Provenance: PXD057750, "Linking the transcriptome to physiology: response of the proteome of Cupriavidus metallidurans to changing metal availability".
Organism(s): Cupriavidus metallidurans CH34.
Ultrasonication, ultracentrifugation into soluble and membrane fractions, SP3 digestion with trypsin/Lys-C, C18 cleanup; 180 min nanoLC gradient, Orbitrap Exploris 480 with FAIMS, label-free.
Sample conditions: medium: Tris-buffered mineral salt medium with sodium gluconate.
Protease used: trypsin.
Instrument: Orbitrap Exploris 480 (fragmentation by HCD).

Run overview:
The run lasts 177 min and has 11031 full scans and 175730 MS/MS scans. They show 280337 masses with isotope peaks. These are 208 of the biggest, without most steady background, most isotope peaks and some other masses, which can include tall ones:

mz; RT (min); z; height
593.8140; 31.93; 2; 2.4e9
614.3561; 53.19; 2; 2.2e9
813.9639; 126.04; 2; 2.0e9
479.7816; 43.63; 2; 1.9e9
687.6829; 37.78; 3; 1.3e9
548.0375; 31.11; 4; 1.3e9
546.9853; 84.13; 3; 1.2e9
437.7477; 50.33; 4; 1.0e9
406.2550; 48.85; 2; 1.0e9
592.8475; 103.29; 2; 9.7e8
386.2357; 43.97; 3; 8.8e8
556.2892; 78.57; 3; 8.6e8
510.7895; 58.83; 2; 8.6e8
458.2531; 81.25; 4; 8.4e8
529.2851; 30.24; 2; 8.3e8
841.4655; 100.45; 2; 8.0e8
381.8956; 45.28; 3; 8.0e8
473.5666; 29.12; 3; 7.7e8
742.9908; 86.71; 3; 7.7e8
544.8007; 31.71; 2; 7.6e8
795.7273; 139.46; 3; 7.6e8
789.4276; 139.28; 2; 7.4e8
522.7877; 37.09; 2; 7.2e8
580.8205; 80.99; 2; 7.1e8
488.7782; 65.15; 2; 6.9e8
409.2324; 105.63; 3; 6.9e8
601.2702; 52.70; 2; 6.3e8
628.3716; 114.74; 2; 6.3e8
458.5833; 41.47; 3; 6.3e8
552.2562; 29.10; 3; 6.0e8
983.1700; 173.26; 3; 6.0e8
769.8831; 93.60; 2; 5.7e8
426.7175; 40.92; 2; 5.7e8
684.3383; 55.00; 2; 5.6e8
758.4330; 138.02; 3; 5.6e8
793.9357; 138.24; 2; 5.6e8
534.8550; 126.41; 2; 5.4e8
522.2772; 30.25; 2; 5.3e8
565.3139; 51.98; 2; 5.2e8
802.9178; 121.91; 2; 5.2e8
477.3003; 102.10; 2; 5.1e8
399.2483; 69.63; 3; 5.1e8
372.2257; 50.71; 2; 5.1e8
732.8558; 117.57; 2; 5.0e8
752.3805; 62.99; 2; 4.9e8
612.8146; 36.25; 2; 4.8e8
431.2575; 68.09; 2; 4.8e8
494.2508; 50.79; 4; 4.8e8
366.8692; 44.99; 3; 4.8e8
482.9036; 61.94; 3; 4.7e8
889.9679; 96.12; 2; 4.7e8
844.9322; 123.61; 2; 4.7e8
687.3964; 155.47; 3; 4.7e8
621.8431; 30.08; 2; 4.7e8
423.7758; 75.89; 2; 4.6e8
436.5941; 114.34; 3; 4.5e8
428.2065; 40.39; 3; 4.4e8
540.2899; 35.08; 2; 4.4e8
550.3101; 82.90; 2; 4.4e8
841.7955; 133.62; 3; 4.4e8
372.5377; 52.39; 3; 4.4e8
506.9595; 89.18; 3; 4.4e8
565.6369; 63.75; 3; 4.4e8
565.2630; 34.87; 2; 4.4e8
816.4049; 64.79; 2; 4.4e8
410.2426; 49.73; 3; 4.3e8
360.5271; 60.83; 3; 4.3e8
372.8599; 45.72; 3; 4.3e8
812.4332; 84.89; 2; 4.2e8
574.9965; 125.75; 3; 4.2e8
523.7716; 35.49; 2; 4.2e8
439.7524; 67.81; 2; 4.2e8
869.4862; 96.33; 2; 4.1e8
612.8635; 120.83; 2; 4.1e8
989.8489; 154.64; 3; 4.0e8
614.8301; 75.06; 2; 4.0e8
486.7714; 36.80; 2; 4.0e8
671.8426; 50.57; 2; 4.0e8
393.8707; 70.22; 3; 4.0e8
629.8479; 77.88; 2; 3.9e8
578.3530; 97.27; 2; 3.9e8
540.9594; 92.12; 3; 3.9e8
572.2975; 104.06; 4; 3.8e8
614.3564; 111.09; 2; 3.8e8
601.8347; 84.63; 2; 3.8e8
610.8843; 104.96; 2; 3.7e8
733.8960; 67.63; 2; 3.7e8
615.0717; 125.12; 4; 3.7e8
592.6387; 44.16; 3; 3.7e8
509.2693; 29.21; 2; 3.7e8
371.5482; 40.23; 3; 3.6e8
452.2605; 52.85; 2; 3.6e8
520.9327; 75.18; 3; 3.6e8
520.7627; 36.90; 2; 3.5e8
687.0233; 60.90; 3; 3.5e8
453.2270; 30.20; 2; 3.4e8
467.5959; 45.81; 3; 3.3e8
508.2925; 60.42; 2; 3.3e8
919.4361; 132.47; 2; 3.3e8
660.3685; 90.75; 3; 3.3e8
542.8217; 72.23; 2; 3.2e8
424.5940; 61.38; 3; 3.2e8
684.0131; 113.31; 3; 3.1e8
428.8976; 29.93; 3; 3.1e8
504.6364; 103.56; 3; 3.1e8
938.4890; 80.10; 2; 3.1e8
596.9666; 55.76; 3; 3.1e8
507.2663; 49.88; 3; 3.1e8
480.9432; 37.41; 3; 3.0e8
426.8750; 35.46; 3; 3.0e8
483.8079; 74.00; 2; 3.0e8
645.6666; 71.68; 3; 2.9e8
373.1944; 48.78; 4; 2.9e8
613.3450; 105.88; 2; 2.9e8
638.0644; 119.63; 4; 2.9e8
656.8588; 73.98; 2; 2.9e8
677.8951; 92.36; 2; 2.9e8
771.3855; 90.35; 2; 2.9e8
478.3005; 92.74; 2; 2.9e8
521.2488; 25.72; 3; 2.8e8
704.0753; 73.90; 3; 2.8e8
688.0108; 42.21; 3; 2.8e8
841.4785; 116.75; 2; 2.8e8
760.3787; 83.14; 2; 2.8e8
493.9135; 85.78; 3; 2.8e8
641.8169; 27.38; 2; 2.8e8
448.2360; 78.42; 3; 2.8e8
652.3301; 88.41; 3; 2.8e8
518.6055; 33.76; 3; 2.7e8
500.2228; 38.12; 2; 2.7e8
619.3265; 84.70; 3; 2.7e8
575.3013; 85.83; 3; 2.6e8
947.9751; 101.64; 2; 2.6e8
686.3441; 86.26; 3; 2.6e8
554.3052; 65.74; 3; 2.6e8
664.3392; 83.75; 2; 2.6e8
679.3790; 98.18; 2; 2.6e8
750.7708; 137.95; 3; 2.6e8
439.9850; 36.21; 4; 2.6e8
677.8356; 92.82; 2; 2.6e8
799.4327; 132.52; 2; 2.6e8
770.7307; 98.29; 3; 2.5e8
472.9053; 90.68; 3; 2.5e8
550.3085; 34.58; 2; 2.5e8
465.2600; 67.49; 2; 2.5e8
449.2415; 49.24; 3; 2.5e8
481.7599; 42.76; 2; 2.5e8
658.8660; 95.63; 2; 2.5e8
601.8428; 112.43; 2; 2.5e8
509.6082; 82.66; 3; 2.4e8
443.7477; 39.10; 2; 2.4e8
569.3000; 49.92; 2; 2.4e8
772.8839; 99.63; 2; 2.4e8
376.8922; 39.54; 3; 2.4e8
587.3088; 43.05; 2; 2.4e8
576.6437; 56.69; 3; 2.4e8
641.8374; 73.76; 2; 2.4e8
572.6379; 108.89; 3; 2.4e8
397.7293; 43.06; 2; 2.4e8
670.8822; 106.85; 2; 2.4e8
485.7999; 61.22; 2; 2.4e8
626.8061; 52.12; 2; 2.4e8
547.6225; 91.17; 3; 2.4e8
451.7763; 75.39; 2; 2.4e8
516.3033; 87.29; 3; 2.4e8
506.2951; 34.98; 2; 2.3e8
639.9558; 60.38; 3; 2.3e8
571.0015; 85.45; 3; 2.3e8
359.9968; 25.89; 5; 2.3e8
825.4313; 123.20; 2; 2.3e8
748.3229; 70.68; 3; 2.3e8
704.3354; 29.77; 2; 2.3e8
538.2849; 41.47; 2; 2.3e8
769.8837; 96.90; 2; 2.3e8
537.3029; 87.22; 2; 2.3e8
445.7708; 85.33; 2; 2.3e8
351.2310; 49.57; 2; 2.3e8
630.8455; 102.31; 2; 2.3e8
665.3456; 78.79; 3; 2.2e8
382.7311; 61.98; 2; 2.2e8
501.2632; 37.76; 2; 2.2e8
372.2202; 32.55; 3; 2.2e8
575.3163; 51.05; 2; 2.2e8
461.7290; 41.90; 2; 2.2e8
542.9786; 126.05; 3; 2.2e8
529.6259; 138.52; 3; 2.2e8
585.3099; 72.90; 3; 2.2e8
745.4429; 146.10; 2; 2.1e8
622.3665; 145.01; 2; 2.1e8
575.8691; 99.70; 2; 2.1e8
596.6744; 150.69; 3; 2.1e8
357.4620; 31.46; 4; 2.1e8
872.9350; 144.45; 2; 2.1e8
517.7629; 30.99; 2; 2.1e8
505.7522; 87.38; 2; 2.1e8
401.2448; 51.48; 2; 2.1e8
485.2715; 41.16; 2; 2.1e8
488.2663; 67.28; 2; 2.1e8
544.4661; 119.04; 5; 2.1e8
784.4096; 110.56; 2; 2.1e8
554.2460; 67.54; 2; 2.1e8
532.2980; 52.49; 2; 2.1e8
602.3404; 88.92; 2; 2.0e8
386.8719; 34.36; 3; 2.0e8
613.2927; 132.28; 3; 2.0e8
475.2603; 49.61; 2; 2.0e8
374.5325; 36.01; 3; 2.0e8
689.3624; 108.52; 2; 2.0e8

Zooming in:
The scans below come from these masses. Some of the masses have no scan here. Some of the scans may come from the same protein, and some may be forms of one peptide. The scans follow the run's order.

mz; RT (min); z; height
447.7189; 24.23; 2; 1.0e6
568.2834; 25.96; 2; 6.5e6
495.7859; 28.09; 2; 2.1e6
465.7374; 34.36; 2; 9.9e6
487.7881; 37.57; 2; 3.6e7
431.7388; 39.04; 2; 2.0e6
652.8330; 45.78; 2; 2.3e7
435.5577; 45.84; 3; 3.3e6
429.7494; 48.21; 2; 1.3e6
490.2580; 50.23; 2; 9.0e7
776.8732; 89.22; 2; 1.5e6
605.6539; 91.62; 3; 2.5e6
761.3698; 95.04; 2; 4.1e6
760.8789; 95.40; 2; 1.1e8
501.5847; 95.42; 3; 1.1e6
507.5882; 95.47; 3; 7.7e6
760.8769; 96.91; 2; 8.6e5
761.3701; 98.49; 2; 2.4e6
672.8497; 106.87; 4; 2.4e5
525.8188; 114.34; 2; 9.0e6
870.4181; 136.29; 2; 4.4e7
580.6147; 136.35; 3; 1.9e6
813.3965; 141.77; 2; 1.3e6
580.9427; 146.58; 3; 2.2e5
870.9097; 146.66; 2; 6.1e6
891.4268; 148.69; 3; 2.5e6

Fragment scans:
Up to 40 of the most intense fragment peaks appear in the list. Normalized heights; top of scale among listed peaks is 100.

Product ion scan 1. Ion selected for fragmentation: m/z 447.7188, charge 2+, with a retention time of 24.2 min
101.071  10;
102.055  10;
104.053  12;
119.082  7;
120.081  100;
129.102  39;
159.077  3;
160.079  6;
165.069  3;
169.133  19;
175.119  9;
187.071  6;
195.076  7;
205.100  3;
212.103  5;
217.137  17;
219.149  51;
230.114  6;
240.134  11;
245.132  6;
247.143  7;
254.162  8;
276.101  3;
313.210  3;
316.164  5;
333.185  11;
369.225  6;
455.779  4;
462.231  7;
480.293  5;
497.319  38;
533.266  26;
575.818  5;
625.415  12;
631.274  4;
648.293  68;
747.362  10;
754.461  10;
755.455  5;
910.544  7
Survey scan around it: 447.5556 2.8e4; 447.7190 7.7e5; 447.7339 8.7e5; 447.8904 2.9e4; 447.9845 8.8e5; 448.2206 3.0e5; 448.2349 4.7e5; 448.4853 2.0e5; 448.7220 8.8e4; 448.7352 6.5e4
Annotated peaks:
mz,ion
175.119,y1
333.185,y3
462.231,y4
533.266,y5
648.293,y6
747.362,y7
247.143,b2
316.164,y3-NH3
631.274,b6-H2O
219.149,a2
159.077,internal SA
187.071,internal DA
102.055,immonium E
120.081,immonium F
Proposed peptide: FVDAESAR (0.99)

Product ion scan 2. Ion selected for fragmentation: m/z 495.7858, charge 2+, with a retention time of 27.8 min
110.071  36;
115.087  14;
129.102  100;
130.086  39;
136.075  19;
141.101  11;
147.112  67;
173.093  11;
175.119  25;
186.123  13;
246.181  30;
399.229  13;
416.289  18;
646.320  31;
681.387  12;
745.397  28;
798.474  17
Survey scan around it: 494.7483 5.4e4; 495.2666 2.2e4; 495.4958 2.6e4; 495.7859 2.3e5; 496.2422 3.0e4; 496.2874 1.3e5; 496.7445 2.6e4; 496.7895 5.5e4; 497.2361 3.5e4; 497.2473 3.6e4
Annotated peaks:
mz,ion
147.112,y1
246.181,y2
416.289,y4
646.320,b6
745.397,b7
129.102,y1-H2O
130.086,y1-NH3
798.474,y8-CH4SO
681.387,b7-CH4SO
Proposed peptide: KAM(+15.99)IDAVVK (0.99)

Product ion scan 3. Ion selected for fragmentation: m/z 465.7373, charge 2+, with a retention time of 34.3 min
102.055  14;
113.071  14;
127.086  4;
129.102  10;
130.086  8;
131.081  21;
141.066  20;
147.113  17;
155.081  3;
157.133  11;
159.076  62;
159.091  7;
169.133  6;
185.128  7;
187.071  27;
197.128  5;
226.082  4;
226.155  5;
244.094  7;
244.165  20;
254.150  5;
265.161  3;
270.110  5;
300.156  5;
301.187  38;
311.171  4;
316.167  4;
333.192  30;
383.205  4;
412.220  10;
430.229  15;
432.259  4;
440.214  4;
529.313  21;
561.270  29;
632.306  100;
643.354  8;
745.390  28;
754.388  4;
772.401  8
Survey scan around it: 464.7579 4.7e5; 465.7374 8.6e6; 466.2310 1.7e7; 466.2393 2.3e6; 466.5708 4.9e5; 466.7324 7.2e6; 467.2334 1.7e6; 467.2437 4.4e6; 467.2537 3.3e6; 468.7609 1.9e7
Annotated peaks:
mz,ion
147.113,y1
333.192,y2
432.259,y3
529.313,y4
265.161,y4++
643.354,y5
772.401,y6
159.076,b2
129.102,y1-H2O
130.086,y1-NH3
316.167,y2-NH3
754.388,y6-H2O
141.066,b2-H2O
270.110,b3-H2O
131.081,a2
311.171,internal NPV
383.205,internal PVW
440.214,internal ENPV
102.055,immonium E
159.091,immonium W
Proposed peptide: GTENPVWK (0.99)

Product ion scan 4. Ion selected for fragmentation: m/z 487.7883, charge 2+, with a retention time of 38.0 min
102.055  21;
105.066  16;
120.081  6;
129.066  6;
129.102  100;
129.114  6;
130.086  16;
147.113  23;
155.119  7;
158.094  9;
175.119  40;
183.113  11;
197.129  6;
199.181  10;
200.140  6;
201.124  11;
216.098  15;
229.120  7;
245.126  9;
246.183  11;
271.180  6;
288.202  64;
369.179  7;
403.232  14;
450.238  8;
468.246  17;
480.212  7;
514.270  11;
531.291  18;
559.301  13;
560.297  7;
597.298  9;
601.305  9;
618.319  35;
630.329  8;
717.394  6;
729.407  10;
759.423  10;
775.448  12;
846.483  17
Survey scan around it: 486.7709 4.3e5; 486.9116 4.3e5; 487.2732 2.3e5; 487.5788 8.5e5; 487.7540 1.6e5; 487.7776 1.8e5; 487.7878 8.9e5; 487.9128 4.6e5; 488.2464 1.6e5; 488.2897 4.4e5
Against scan 2, this peptide measures about 16.00 Da lighter. Shared peaks include scan 2's y1 and y2. Moved by the same mass: that scan's b6 to 630.329, b7 to 729.407.
Annotated peaks:
mz,ion
147.113,y1
246.183,y2
775.448,y7
846.483,y8
200.140,b2
559.301,b5
630.329,b6
729.407,b7
129.102,y1-H2O
130.086,y1-NH3
183.113,b2-NH3
Proposed peptide: KAMIDAVVK (0.99)

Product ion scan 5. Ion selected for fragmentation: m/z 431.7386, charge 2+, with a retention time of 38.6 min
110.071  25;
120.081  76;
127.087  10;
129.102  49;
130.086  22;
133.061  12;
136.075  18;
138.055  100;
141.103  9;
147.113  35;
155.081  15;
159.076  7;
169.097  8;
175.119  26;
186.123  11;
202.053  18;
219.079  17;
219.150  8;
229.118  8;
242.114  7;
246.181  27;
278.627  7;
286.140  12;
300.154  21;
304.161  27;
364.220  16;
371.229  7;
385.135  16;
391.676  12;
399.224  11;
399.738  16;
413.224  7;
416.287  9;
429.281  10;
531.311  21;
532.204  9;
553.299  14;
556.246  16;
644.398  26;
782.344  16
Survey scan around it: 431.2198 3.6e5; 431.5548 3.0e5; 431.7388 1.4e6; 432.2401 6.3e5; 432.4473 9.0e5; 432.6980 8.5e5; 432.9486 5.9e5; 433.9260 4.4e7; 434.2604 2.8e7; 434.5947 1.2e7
Against scan 2, this peptide measures about 128.09 Da lighter. Recurring here: scan 2's y1, y2 and y4.
Annotated peaks:
mz,ion
147.113,y1
246.181,y2
416.287,y4
531.311,y5
644.398,y6
219.079,b2
129.102,y1-H2O
130.086,y1-NH3
155.081,b2-CH4SO
553.299,b6-CH4SO
399.738,prec-CH4SO++
Proposed peptide: AM(+15.99)IDAVVK (0.99)

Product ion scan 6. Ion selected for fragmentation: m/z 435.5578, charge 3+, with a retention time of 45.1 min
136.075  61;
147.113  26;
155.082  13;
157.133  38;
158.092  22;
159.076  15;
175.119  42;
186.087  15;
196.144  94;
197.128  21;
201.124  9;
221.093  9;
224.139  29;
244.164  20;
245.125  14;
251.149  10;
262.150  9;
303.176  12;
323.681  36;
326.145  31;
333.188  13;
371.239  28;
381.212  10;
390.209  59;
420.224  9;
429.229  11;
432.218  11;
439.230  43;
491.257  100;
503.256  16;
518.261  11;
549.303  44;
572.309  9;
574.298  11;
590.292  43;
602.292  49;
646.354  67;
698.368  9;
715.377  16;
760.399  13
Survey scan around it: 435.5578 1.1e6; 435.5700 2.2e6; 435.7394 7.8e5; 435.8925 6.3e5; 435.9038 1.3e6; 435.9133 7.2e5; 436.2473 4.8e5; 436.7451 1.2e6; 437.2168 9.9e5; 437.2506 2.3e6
Annotated peaks:
mz,ion
175.119,y1
303.176,y2
432.218,y3
503.256,y4
590.292,y5
760.399,y7
429.229,y8++
602.292,b7
715.377,b8
158.092,y1-NH3
420.224,y8-H2O++
574.298,a7
136.075,immonium Y
Proposed peptide: GVYGAPGISAEQR (0.99)

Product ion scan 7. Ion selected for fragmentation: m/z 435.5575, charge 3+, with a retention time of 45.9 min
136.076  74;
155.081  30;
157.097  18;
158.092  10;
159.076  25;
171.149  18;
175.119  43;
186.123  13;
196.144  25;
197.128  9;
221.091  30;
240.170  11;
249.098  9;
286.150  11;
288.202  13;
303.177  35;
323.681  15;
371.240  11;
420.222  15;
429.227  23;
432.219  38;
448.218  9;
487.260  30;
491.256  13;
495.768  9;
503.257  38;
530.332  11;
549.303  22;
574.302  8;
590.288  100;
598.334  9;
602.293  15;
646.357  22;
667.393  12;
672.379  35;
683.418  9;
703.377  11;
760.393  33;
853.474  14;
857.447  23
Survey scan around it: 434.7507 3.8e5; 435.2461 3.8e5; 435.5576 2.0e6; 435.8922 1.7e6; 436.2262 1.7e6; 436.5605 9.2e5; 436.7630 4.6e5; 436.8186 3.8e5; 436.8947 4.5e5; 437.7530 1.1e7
The same precursor as scan 6. Recurring here: that scan's b7, y1, y2, y3, y4, y5, y7 and y8++.
Annotated peaks:
mz,ion
175.119,y1
303.177,y2
432.219,y3
503.257,y4
590.288,y5
703.377,y6
760.393,y7
857.447,y8
429.227,y8++
157.097,b2
448.218,b5
602.293,b7
158.092,y1-NH3
286.150,y2-NH3
420.222,y8-H2O++
574.302,a7
155.081,internal PG
159.076,internal SA
221.091,internal YG
136.076,immonium Y
Proposed peptide: GVYGAPGISAEQR (0.99)

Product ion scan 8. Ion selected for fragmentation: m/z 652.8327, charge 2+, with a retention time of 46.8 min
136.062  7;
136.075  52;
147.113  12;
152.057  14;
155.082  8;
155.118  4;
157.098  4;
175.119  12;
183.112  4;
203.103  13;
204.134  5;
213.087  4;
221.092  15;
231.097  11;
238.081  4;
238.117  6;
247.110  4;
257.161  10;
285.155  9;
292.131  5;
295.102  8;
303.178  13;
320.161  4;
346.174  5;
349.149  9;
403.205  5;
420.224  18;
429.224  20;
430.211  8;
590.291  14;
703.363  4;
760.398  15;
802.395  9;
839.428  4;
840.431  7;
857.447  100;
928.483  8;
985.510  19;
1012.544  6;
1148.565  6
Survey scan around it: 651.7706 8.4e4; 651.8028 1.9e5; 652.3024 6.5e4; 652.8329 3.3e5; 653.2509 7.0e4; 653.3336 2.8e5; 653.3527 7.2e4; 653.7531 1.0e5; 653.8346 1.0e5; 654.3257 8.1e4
Same neutral mass as scan 7, at another charge. Shared peaks include that scan's b2, y1, y2, y5, y6, y7, y8 and y8++.
Annotated peaks:
mz,ion
175.119,y1
303.178,y2
590.291,y5
703.363,y6
760.398,y7
857.447,y8
429.224,y8++
928.483,y9
985.510,y10
1148.565,y11
157.098,b2
320.161,b3
802.395,b9
839.428,y8-H2O
840.431,y8-NH3
420.224,y8-H2O++
430.211,b5-H2O
155.082,internal PG
221.092,internal YG
292.131,internal YGA
136.075,immonium Y
Proposed peptide: GVYGAPGISAEQR (0.99)

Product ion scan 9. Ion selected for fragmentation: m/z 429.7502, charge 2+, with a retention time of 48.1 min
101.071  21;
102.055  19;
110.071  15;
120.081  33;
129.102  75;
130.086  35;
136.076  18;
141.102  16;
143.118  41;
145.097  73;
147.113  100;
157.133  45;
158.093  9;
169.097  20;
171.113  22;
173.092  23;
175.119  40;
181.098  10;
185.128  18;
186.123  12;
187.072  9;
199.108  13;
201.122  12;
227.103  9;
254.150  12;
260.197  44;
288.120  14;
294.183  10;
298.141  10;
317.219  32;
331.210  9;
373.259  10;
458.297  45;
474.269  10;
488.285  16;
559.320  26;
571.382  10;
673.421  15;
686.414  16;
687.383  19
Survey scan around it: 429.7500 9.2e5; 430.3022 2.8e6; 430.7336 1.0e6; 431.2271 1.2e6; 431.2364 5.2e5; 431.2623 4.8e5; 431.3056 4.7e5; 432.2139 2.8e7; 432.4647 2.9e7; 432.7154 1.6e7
Annotated peaks:
mz,ion
147.113,y1
260.197,y2
458.297,y4
571.382,y5
686.414,y6
173.092,b2
288.120,b3
129.102,y1-H2O
130.086,y1-NH3
145.097,a2
Proposed peptide: TADIPTLK (0.99)

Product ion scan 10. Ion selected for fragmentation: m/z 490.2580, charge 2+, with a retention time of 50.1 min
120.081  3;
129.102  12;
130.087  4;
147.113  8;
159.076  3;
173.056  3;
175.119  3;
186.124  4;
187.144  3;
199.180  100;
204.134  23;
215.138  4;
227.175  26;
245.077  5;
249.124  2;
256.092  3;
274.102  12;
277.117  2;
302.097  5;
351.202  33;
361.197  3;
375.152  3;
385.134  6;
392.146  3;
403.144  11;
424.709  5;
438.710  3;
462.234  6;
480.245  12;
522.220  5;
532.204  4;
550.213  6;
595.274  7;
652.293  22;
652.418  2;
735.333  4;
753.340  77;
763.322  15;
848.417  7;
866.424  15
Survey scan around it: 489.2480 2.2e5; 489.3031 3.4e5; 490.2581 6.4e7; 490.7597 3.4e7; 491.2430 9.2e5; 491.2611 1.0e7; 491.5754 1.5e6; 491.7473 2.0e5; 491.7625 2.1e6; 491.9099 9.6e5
Annotated peaks:
mz,ion
147.113,y1
204.134,y2
351.202,y3
480.245,y4
595.274,y5
652.293,y6
753.340,y7
866.424,y8
227.175,b2
129.102,y1-H2O
130.087,y1-NH3
186.124,y2-H2O
462.234,y4-H2O
735.333,y7-H2O
848.417,y8-H2O
424.709,y8-H2O++
199.180,a2
159.076,internal TG
173.056,internal GD
187.144,internal LT-CO
215.138,internal LT
245.077,internal DE
249.124,internal EF-CO
256.092,internal TGD-H2O
274.102,internal TGD
277.117,internal EF
302.097,internal GDE
392.146,internal DEF
403.144,internal TGDE
120.081,immonium F
Proposed peptide: LLTGDEFGK (0.99)

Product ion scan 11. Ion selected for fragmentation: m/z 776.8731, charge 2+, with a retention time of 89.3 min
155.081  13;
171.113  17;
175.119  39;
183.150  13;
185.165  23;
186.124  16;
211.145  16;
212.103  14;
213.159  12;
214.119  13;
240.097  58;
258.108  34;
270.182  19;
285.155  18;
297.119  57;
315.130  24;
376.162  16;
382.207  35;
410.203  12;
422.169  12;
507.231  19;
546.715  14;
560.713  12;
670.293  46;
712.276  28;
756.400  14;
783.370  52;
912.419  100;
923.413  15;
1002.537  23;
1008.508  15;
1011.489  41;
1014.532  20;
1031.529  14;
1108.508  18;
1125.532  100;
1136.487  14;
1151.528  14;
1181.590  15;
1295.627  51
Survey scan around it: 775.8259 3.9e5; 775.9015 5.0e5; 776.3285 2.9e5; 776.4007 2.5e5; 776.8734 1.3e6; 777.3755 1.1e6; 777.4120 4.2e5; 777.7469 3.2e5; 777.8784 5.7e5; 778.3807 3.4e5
Annotated peaks:
mz,ion
175.119,y1
507.231,y3
670.293,y4
783.370,y5
912.419,y6
1011.489,y7
1125.532,y8
1295.627,y10
258.108,b2
315.130,b3
376.162,y2-NH3
1108.508,y8-NH3
240.097,b2-H2O
297.119,b3-H2O
410.203,b4-H2O
171.113,internal GI
186.124,internal NV-CO
214.119,internal NV
285.155,internal GIN
Proposed peptide: EQGINVEIYNW(+31.99)R (0.90)

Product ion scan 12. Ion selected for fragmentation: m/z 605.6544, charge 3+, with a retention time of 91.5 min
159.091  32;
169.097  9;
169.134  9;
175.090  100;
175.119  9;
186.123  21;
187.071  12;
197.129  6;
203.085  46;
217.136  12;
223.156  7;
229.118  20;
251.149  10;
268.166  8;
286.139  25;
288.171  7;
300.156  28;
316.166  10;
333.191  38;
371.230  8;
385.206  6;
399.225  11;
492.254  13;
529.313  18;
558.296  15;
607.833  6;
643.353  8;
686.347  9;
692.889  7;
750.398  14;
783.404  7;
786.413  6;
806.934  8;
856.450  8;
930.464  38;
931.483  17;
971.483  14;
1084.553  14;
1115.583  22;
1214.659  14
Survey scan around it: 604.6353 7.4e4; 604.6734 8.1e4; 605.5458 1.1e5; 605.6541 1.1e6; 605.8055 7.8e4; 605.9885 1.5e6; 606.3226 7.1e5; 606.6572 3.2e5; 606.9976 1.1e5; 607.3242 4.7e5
Compared with scan 3, the neutral mass is about 884.48 Da heavier. Shared peaks include scan 3's y2, y4 and y5.
Annotated peaks:
mz,ion
333.191,y2
529.313,y4
643.353,y5
930.464,y8
1115.583,y9
558.296,y9++
1214.659,y10
607.833,y10++
692.889,y12++
750.398,y13++
806.934,y14++
203.085,b2
316.166,b3
175.090,a2
288.171,a3
169.134,internal PV-CO
187.071,internal DA
197.129,internal PV
229.118,internal ID
286.139,internal DAV
300.156,internal IDA
385.206,internal DAVV
399.225,internal IDAV
159.091,immonium W
Proposed peptide: AMIDAVVK(+57.02)GTENPVWK (0.75); alternatively none of these (0.25)

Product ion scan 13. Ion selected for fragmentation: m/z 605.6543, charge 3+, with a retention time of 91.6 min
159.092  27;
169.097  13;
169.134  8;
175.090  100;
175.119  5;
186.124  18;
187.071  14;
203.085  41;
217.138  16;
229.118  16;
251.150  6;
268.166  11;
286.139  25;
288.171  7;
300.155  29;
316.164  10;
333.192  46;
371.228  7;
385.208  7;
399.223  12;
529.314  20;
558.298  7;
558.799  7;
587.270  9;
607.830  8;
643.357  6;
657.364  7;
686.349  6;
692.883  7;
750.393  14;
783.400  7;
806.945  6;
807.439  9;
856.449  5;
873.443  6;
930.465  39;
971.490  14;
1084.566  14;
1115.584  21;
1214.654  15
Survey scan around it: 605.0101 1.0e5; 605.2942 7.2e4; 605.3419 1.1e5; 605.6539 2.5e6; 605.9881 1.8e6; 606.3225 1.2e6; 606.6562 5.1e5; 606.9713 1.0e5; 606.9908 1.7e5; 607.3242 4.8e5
Against scan 3, the neutral mass is about 884.48 Da heavier. Shared peaks include that scan's y2, y4 and y5.
Annotated peaks:
mz,ion
333.192,y2
529.314,y4
643.357,y5
873.443,y7
930.465,y8
1115.584,y9
558.298,y9++
1214.654,y10
607.830,y10++
657.364,y11++
692.883,y12++
750.393,y13++
806.945,y14++
203.085,b2
175.090,a2
288.171,a3
187.071,internal DA
229.118,internal ID
286.139,internal DAV
300.155,internal IDA
385.208,internal DAVV
399.223,internal IDAV
159.092,immonium W
558.799,y9++ isotope
Proposed peptide: AMIDAVVK(+57.02)GTENPVWK (0.90)

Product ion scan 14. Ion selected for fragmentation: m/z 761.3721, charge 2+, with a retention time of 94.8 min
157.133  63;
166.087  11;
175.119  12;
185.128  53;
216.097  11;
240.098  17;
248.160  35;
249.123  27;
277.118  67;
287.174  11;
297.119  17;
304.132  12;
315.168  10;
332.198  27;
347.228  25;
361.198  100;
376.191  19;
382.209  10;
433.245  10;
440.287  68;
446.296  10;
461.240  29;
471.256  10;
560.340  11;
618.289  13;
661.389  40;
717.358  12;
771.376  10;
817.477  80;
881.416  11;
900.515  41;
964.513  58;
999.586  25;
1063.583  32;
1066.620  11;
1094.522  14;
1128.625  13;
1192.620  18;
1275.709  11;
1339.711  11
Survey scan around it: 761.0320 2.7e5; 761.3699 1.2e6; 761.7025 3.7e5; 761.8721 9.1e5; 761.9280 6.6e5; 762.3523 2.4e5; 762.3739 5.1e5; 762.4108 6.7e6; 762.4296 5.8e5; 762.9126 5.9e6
Against scan 11, this peptide measures about 31.00 Da lighter. The peaks in common include that scan's y1. Shifted by that mass: scan 11's y6 to 881.416, y8 to 1094.522.
Annotated peaks:
mz,ion
175.119,y1
361.198,y2
881.416,y6
1094.522,y8
240.098,b2-H2O
297.119,b3-H2O
Proposed peptide: EQGINVEIYN(+0.98)WR (0.65); alternatively none of these (0.35)

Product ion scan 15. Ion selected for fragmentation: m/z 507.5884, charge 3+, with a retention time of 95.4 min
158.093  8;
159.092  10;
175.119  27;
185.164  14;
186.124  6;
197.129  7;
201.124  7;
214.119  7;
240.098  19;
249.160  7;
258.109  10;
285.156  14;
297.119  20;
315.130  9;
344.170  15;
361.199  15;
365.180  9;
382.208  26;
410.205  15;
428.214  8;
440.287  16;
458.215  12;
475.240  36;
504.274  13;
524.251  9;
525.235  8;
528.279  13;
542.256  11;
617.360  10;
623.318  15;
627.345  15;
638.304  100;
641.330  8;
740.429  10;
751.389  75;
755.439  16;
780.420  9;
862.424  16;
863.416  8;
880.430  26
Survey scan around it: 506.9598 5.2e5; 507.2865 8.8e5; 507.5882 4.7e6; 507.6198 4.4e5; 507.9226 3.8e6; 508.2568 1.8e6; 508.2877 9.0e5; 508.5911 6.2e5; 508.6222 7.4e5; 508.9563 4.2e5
Compared with scan 11, the neutral mass is about 31.99 Da lighter. The peaks in common include scan 11's b2, b3 and y1. Shifted by that mass: scan 11's y3 to 475.240, y4 to 638.304, y5 to 751.389, y6 to 880.430.
Annotated peaks:
mz,ion
175.119,y1
361.199,y2
475.240,y3
638.304,y4
751.389,y5
880.430,y6
258.109,b2
315.130,b3
428.214,b4
542.256,b5
641.330,b6
158.093,y1-NH3
344.170,y2-NH3
458.215,y3-NH3
862.424,y6-H2O
240.098,b2-H2O
297.119,b3-H2O
410.205,b4-H2O
524.251,b5-H2O
525.235,b5-NH3
623.318,b6-H2O
186.124,internal NV-CO
214.119,internal NV
285.156,internal GIN
159.092,immonium W
Proposed peptide: EQGINVEIYNWR (0.99)
Probably co-isolated: ERLEVIYLESIR, 3+, precursor 507.29. Ions: y4 504.274, b4 528.279, y5 617.360, b5 627.345, b6 740.429, y6 780.420

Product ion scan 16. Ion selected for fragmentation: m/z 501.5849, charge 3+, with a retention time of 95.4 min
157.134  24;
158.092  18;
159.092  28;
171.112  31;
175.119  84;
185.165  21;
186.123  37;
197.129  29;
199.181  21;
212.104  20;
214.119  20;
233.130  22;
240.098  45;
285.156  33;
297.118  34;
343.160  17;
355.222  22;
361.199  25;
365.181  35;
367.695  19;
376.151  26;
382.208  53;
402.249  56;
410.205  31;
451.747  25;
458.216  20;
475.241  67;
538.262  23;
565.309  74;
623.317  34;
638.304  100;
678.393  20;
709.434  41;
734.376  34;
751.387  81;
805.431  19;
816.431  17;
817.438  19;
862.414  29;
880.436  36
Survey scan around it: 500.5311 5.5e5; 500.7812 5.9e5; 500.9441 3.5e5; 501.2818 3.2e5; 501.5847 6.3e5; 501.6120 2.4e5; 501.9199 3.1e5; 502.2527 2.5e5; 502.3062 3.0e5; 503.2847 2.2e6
Relative to scan 15, the neutral mass is about 18.01 Da lighter. Shared peaks include scan 15's y1, y2, y3, y4, y5 and y6. Shifted by that mass: that scan's b2 to 240.098, b3 to 297.118, b4 to 410.205, b6 to 623.317.
Annotated peaks:
mz,ion
175.119,y1
361.199,y2
475.241,y3
638.304,y4
751.387,y5
880.436,y6
240.098,b2
297.118,b3
410.205,b4
623.317,b6
158.092,y1-NH3
458.216,y3-NH3
862.414,y6-H2O
538.262,y8-H2O++
212.104,a2
382.208,a4
171.112,internal GI
186.123,internal NV-CO
214.119,internal NV
285.156,internal GIN
343.160,internal NVE
159.092,immonium W
Proposed peptide: (-18.01)-EQGINVEIYNWR (0.70); alternatively none of these (0.30)

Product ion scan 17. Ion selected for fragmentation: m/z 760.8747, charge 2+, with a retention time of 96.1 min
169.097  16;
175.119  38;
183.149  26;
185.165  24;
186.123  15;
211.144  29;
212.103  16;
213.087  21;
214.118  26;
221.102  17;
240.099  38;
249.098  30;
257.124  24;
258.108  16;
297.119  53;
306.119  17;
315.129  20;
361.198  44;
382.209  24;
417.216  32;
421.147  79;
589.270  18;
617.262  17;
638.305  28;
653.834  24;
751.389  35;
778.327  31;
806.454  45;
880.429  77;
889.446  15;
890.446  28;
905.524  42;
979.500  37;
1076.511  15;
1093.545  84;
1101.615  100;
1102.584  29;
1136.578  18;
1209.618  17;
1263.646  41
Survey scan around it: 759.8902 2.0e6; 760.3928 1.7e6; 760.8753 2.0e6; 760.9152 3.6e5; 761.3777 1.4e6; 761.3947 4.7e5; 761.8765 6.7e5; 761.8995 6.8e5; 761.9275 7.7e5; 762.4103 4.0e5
Same neutral mass as scan 15, at another charge. The peaks in common include that scan's b2, b3, y1, y2, y4, y5 and y6.
Annotated peaks:
mz,ion
175.119,y1
361.198,y2
638.305,y4
751.389,y5
880.429,y6
979.500,y7
1093.545,y8
1263.646,y10
258.108,b2
315.129,b3
1076.511,y8-NH3
240.099,b2-H2O
297.119,b3-H2O
186.123,internal NV-CO
214.118,internal NV
Proposed peptide: EQGINVEIYNWR (0.99)

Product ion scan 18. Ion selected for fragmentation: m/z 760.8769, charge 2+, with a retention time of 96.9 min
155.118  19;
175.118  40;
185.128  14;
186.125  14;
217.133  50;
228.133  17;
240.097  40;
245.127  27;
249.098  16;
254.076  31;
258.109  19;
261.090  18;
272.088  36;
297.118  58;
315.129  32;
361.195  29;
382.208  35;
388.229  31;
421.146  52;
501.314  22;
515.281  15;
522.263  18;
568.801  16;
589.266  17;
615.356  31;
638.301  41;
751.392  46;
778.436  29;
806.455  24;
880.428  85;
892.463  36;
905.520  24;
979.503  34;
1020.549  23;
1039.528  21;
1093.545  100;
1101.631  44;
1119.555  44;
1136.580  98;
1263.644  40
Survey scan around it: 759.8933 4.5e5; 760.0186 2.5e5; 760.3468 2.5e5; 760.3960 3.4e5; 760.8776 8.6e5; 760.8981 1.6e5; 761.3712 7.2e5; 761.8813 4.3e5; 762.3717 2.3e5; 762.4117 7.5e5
The same neutral mass as scan 15, in a different charge state, but 2 min later. Recurring here: scan 15's b2, b3, y1, y2, y4, y5 and y6.
Annotated peaks:
mz,ion
175.118,y1
361.195,y2
638.301,y4
751.392,y5
880.428,y6
979.503,y7
1093.545,y8
1263.644,y10
258.109,b2
315.129,b3
240.097,b2-H2O
297.118,b3-H2O
228.133,internal IN
Proposed peptide: EQGINVEIYNWR (0.99)

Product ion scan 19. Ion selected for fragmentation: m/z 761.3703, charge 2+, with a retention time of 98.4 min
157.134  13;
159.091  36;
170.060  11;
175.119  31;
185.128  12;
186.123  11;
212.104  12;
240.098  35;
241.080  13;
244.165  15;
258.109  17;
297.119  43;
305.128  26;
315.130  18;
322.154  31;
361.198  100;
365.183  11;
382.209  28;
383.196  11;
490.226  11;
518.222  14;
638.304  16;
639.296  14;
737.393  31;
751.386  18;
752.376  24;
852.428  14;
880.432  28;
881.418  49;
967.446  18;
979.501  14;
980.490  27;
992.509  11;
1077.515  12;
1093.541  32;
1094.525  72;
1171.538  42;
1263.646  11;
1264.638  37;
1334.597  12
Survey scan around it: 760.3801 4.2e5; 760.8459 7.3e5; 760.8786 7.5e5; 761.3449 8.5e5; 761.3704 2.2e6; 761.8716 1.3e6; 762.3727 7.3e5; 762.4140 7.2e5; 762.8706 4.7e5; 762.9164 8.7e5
Against scan 15, this peptide measures about 0.98 Da heavier. Shared peaks include scan 15's b2, b3, y1 and y2. Moved by the same mass: that scan's y4 to 639.296, y5 to 752.376, y6 to 881.418.
Annotated peaks:
mz,ion
175.119,y1
361.198,y2
639.296,y4
752.376,y5
881.418,y6
980.490,y7
1094.525,y8
1264.638,y10
258.109,b2
315.130,b3
1077.515,y8-NH3
240.098,b2-H2O
241.080,b2-NH3
297.119,b3-H2O
159.091,immonium W
Proposed peptide: EQGINVEIYN(+0.98)WR (0.90)

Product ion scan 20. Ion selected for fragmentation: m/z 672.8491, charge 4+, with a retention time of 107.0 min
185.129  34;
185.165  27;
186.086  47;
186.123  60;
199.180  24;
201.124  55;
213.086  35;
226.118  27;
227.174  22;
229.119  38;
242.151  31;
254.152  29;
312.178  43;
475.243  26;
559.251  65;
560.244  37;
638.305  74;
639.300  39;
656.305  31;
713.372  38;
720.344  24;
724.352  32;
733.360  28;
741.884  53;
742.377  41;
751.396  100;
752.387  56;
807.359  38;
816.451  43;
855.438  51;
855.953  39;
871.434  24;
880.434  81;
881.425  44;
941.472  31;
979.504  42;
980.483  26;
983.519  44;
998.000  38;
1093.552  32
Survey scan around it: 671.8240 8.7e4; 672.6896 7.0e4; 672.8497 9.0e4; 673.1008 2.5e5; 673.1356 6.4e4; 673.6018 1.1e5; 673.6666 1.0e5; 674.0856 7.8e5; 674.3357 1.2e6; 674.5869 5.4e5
Annotated peaks:
mz,ion
475.243,y3
638.305,y4
751.396,y5
880.434,y6
979.504,y7
1093.552,y8
559.251,b5
983.519,b9
713.372,b12++
741.884,b13++
855.438,b15++
733.360,b13-NH3++
Proposed peptide: DRTADIPTLK(+57.02)EQGINVEIYNWR (0.35); alternatively none of these (0.65)

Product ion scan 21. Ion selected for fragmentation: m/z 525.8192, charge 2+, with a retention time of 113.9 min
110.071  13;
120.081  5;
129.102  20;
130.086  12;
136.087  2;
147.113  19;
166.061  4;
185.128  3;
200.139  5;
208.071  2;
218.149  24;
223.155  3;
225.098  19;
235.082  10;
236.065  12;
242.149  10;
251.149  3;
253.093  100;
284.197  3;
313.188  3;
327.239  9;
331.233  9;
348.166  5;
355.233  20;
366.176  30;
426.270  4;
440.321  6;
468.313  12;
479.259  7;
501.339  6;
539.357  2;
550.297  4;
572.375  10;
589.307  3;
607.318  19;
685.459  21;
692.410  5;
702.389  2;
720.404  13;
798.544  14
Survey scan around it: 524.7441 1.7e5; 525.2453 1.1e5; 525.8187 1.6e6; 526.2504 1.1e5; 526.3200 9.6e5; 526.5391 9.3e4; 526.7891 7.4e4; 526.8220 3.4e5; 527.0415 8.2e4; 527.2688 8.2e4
Annotated peaks:
mz,ion
147.113,y1
218.149,y2
331.233,y3
501.339,y5
572.375,y6
685.459,y7
798.544,y8
253.093,b2
366.176,b3
479.259,b4
550.297,b5
607.318,b6
720.404,b7
129.102,y1-H2O
130.086,y1-NH3
200.139,y2-H2O
235.082,b2-H2O
348.166,b3-H2O
589.307,b6-H2O
702.389,b7-H2O
225.098,a2
692.410,a7
185.128,internal LA
223.155,internal HI-CO
242.149,internal LAG
251.149,internal HI
284.197,internal GLI
355.233,internal ILAG
110.071,immonium H
Proposed peptide: DHILAGLIAK (0.99)

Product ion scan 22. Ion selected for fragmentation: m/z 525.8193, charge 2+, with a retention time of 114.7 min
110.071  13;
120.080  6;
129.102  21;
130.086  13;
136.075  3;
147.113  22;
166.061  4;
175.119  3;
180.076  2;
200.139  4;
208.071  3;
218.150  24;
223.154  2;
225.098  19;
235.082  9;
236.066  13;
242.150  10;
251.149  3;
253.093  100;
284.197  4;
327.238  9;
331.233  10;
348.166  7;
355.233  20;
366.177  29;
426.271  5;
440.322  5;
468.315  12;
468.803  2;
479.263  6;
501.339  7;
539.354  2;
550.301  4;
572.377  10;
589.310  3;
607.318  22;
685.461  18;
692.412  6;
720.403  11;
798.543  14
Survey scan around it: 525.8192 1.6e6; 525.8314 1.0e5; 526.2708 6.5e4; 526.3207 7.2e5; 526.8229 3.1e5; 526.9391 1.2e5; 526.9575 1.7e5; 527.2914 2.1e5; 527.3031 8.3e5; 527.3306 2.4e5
The same precursor as scan 21. The peaks in common include that scan's b7, y1, y2, y3, y5, y6, y7 and y8.
Annotated peaks:
mz,ion
147.113,y1
218.150,y2
331.233,y3
501.339,y5
572.377,y6
685.461,y7
798.543,y8
253.093,b2
366.177,b3
479.263,b4
550.301,b5
607.318,b6
720.403,b7
129.102,y1-H2O
130.086,y1-NH3
200.139,y2-H2O
235.082,b2-H2O
348.166,b3-H2O
589.310,b6-H2O
225.098,a2
692.412,a7
223.154,internal HI-CO
242.150,internal LAG
251.149,internal HI
284.197,internal GLI
355.233,internal ILAG
110.071,immonium H
Proposed peptide: DHILAGLIAK (0.99)

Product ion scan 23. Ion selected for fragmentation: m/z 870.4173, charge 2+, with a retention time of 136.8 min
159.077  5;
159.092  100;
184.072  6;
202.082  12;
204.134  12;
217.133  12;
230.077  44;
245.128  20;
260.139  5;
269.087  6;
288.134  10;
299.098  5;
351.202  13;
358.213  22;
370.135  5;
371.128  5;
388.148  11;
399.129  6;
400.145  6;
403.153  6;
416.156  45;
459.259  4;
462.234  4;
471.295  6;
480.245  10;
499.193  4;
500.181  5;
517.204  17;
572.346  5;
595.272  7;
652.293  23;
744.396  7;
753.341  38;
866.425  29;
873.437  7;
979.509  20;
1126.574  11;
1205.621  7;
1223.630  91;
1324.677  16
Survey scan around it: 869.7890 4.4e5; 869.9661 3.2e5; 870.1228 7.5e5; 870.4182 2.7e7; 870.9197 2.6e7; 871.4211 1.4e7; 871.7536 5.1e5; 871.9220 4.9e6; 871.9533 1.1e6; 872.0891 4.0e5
Relative to scan 10, the neutral mass is about 760.32 Da heavier. Shared peaks include that scan's y2, y3, y4, y5, y6, y7 and y8.
Annotated peaks:
mz,ion
204.134,y2
351.202,y3
480.245,y4
595.272,y5
652.293,y6
753.341,y7
866.425,y8
979.509,y9
1126.574,y10
1223.630,y11
1324.677,y12
230.077,b2
416.156,b3
517.204,b4
462.234,y4-H2O
1205.621,y11-H2O
399.129,b3-NH3
499.193,b4-H2O
500.181,b4-NH3
202.082,a2
159.077,internal TG
217.133,internal PF-CO
245.128,internal PF
260.139,internal WT-CO
288.134,internal WT
358.213,internal PFL
459.259,internal TPFL
471.295,internal PFLL
572.346,internal PFLLT
159.092,immonium W
Proposed peptide: NDWTPFLLTGDEFGK (0.99)

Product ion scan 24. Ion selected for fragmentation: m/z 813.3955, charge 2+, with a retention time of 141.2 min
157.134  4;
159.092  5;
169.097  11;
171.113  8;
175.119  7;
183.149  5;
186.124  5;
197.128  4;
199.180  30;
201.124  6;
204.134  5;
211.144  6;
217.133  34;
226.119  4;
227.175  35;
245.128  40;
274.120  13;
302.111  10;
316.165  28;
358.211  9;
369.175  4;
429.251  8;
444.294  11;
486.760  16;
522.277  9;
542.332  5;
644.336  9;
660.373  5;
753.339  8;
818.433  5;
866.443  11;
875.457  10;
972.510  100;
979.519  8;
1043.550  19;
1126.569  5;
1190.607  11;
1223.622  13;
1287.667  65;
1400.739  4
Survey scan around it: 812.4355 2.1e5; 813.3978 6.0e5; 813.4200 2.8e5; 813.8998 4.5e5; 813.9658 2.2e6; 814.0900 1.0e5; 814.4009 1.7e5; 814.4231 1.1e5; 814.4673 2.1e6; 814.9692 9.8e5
Relative to scan 23, this peptide measures about 114.04 Da lighter. Shared peaks include that scan's y2, y7, y8, y9, y10 and y11. Moved by the same mass: scan 23's b3 to 302.111 (b2 here).
Annotated peaks:
mz,ion
204.134,y2
753.339,y7
866.443,y8
979.519,y9
1126.569,y10
1223.622,y11
302.111,b2
186.124,y2-H2O
274.120,a2
159.092,immonium W
Proposed peptide: DWTPFLLTGDEFGK (0.90)

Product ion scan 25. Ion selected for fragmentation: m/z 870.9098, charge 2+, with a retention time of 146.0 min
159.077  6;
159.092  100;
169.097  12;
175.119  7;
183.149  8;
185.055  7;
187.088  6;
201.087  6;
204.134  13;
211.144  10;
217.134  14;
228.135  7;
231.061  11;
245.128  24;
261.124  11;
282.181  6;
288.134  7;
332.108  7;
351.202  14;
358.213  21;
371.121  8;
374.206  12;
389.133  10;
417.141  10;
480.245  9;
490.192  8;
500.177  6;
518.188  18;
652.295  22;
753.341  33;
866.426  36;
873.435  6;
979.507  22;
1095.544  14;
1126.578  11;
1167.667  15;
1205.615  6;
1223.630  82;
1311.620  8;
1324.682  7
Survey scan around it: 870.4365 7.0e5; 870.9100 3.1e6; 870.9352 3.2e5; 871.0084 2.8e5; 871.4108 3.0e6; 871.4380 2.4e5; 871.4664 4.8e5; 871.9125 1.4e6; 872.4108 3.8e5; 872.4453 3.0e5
Relative to scan 23, the neutral mass is about 0.99 Da heavier. Shared peaks include scan 23's y4, y6, y7, y8, y9, y10, y11 and y12. Moved by the same mass: scan 23's b2 to 231.061, b3 to 417.141, b4 to 518.188.
Annotated peaks:
mz,ion
204.134,y2
351.202,y3
480.245,y4
652.295,y6
753.341,y7
866.426,y8
979.507,y9
1126.578,y10
1223.630,y11
1324.682,y12
231.061,b2
417.141,b3
518.188,b4
1205.615,y11-H2O
500.177,b4-H2O
490.192,a4
159.077,internal TG
217.134,internal PF-CO
245.128,internal PF
288.134,internal WT
358.213,internal PFL
159.092,immonium W
Proposed peptide: N(+0.98)DWTPFLLTGDEFGK (0.95)

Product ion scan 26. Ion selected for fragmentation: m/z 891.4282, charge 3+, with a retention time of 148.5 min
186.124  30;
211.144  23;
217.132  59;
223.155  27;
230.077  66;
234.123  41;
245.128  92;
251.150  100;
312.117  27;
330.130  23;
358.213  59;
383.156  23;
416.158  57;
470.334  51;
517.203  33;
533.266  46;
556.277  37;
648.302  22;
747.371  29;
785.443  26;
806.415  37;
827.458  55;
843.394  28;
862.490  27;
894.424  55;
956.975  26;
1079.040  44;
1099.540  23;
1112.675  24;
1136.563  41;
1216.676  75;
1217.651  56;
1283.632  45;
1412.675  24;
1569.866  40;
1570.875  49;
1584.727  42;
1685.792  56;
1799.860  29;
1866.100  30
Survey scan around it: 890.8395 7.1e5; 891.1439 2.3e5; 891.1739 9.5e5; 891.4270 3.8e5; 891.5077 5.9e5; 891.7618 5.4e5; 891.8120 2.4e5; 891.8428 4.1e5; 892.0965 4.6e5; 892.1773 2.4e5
Relative to scan 23, the neutral mass is about 932.44 Da heavier. The peaks in common include scan 23's b2, b3 and b4. Moved by the same mass: scan 23's y2 to 1136.563 (y10 here), y3 to 1283.632 (y11 here), y4 to 1412.675 (y12 here), y6 to 1584.727 (y14 here), y7 to 1685.792 (y15 here).
Annotated peaks:
mz,ion
533.266,y5
648.302,y6
747.371,y7
894.424,y8
1136.563,y10
1283.632,y11
1412.675,y12
1584.727,y14
1685.792,y15
843.394,y15++
230.077,b2
416.158,b3
517.203,b4
358.213,internal PFL
Proposed peptide: NDWTPFLLTGDEFGK(+57.02)FVDAESAR (0.75); alternatively none of these (0.25)

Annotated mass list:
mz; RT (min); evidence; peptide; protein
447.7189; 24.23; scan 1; FVDAESAR; tctC
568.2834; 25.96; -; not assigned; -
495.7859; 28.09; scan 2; KAM(+15.99)IDAVVK; tctC
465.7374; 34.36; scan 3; GTENPVWK; tctC
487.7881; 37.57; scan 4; KAMIDAVVK; tctC
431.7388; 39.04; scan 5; AM(+15.99)IDAVVK; tctC
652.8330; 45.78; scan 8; GVYGAPGISAEQR; tctC
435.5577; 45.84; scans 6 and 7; GVYGAPGISAEQR; tctC
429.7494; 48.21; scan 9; TADIPTLK; tctC
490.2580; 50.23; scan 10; LLTGDEFGK; tctC
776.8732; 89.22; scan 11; EQGINVEIYNW(+31.99)R; tctC
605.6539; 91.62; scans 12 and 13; AMIDAVVK(+57.02)GTENPVWK; tctC
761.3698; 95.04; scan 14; EQGINVEIYN(+0.98)WR (uncertain); tctC, if the peptide is right
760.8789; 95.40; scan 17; EQGINVEIYNWR; tctC
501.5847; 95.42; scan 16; (-18.01)-EQGINVEIYNWR (uncertain); tctC, if the peptide is right
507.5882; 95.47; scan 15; EQGINVEIYNWR; tctC
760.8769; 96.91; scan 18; EQGINVEIYNWR; tctC
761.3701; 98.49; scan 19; EQGINVEIYN(+0.98)WR; tctC
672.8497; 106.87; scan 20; DRTADIPTLK(+57.02)EQGINVEIYNWR (only a guess); tctC, if the peptide is right
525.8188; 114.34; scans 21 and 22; DHILAGLIAK; tctC
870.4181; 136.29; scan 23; NDWTPFLLTGDEFGK; tctC
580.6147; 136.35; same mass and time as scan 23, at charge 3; NDWTPFLLTGDEFGK; tctC
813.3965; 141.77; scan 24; DWTPFLLTGDEFGK; tctC
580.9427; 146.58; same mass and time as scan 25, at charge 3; N(+0.98)DWTPFLLTGDEFGK; tctC
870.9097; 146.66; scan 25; N(+0.98)DWTPFLLTGDEFGK; tctC
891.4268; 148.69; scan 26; NDWTPFLLTGDEFGK(+57.02)FVDAESAR (uncertain); tctC, if the peptide is right

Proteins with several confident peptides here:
- Scans 1, 2, 3, 4, 5, 6, 7, 8, 9, 10, 11, 13, 15, 17, 18, 19, 21, 22, 23, 24 and 25: 12 peptides of Periplasmic tricarboxylate binding receptor (TctC) (tctC, Q1LHF5). These scans cover residues 165-174, 233-282 and 288-310 of its 322 residues. Scans 12, 14, 16, 20 and 26 may belong here too.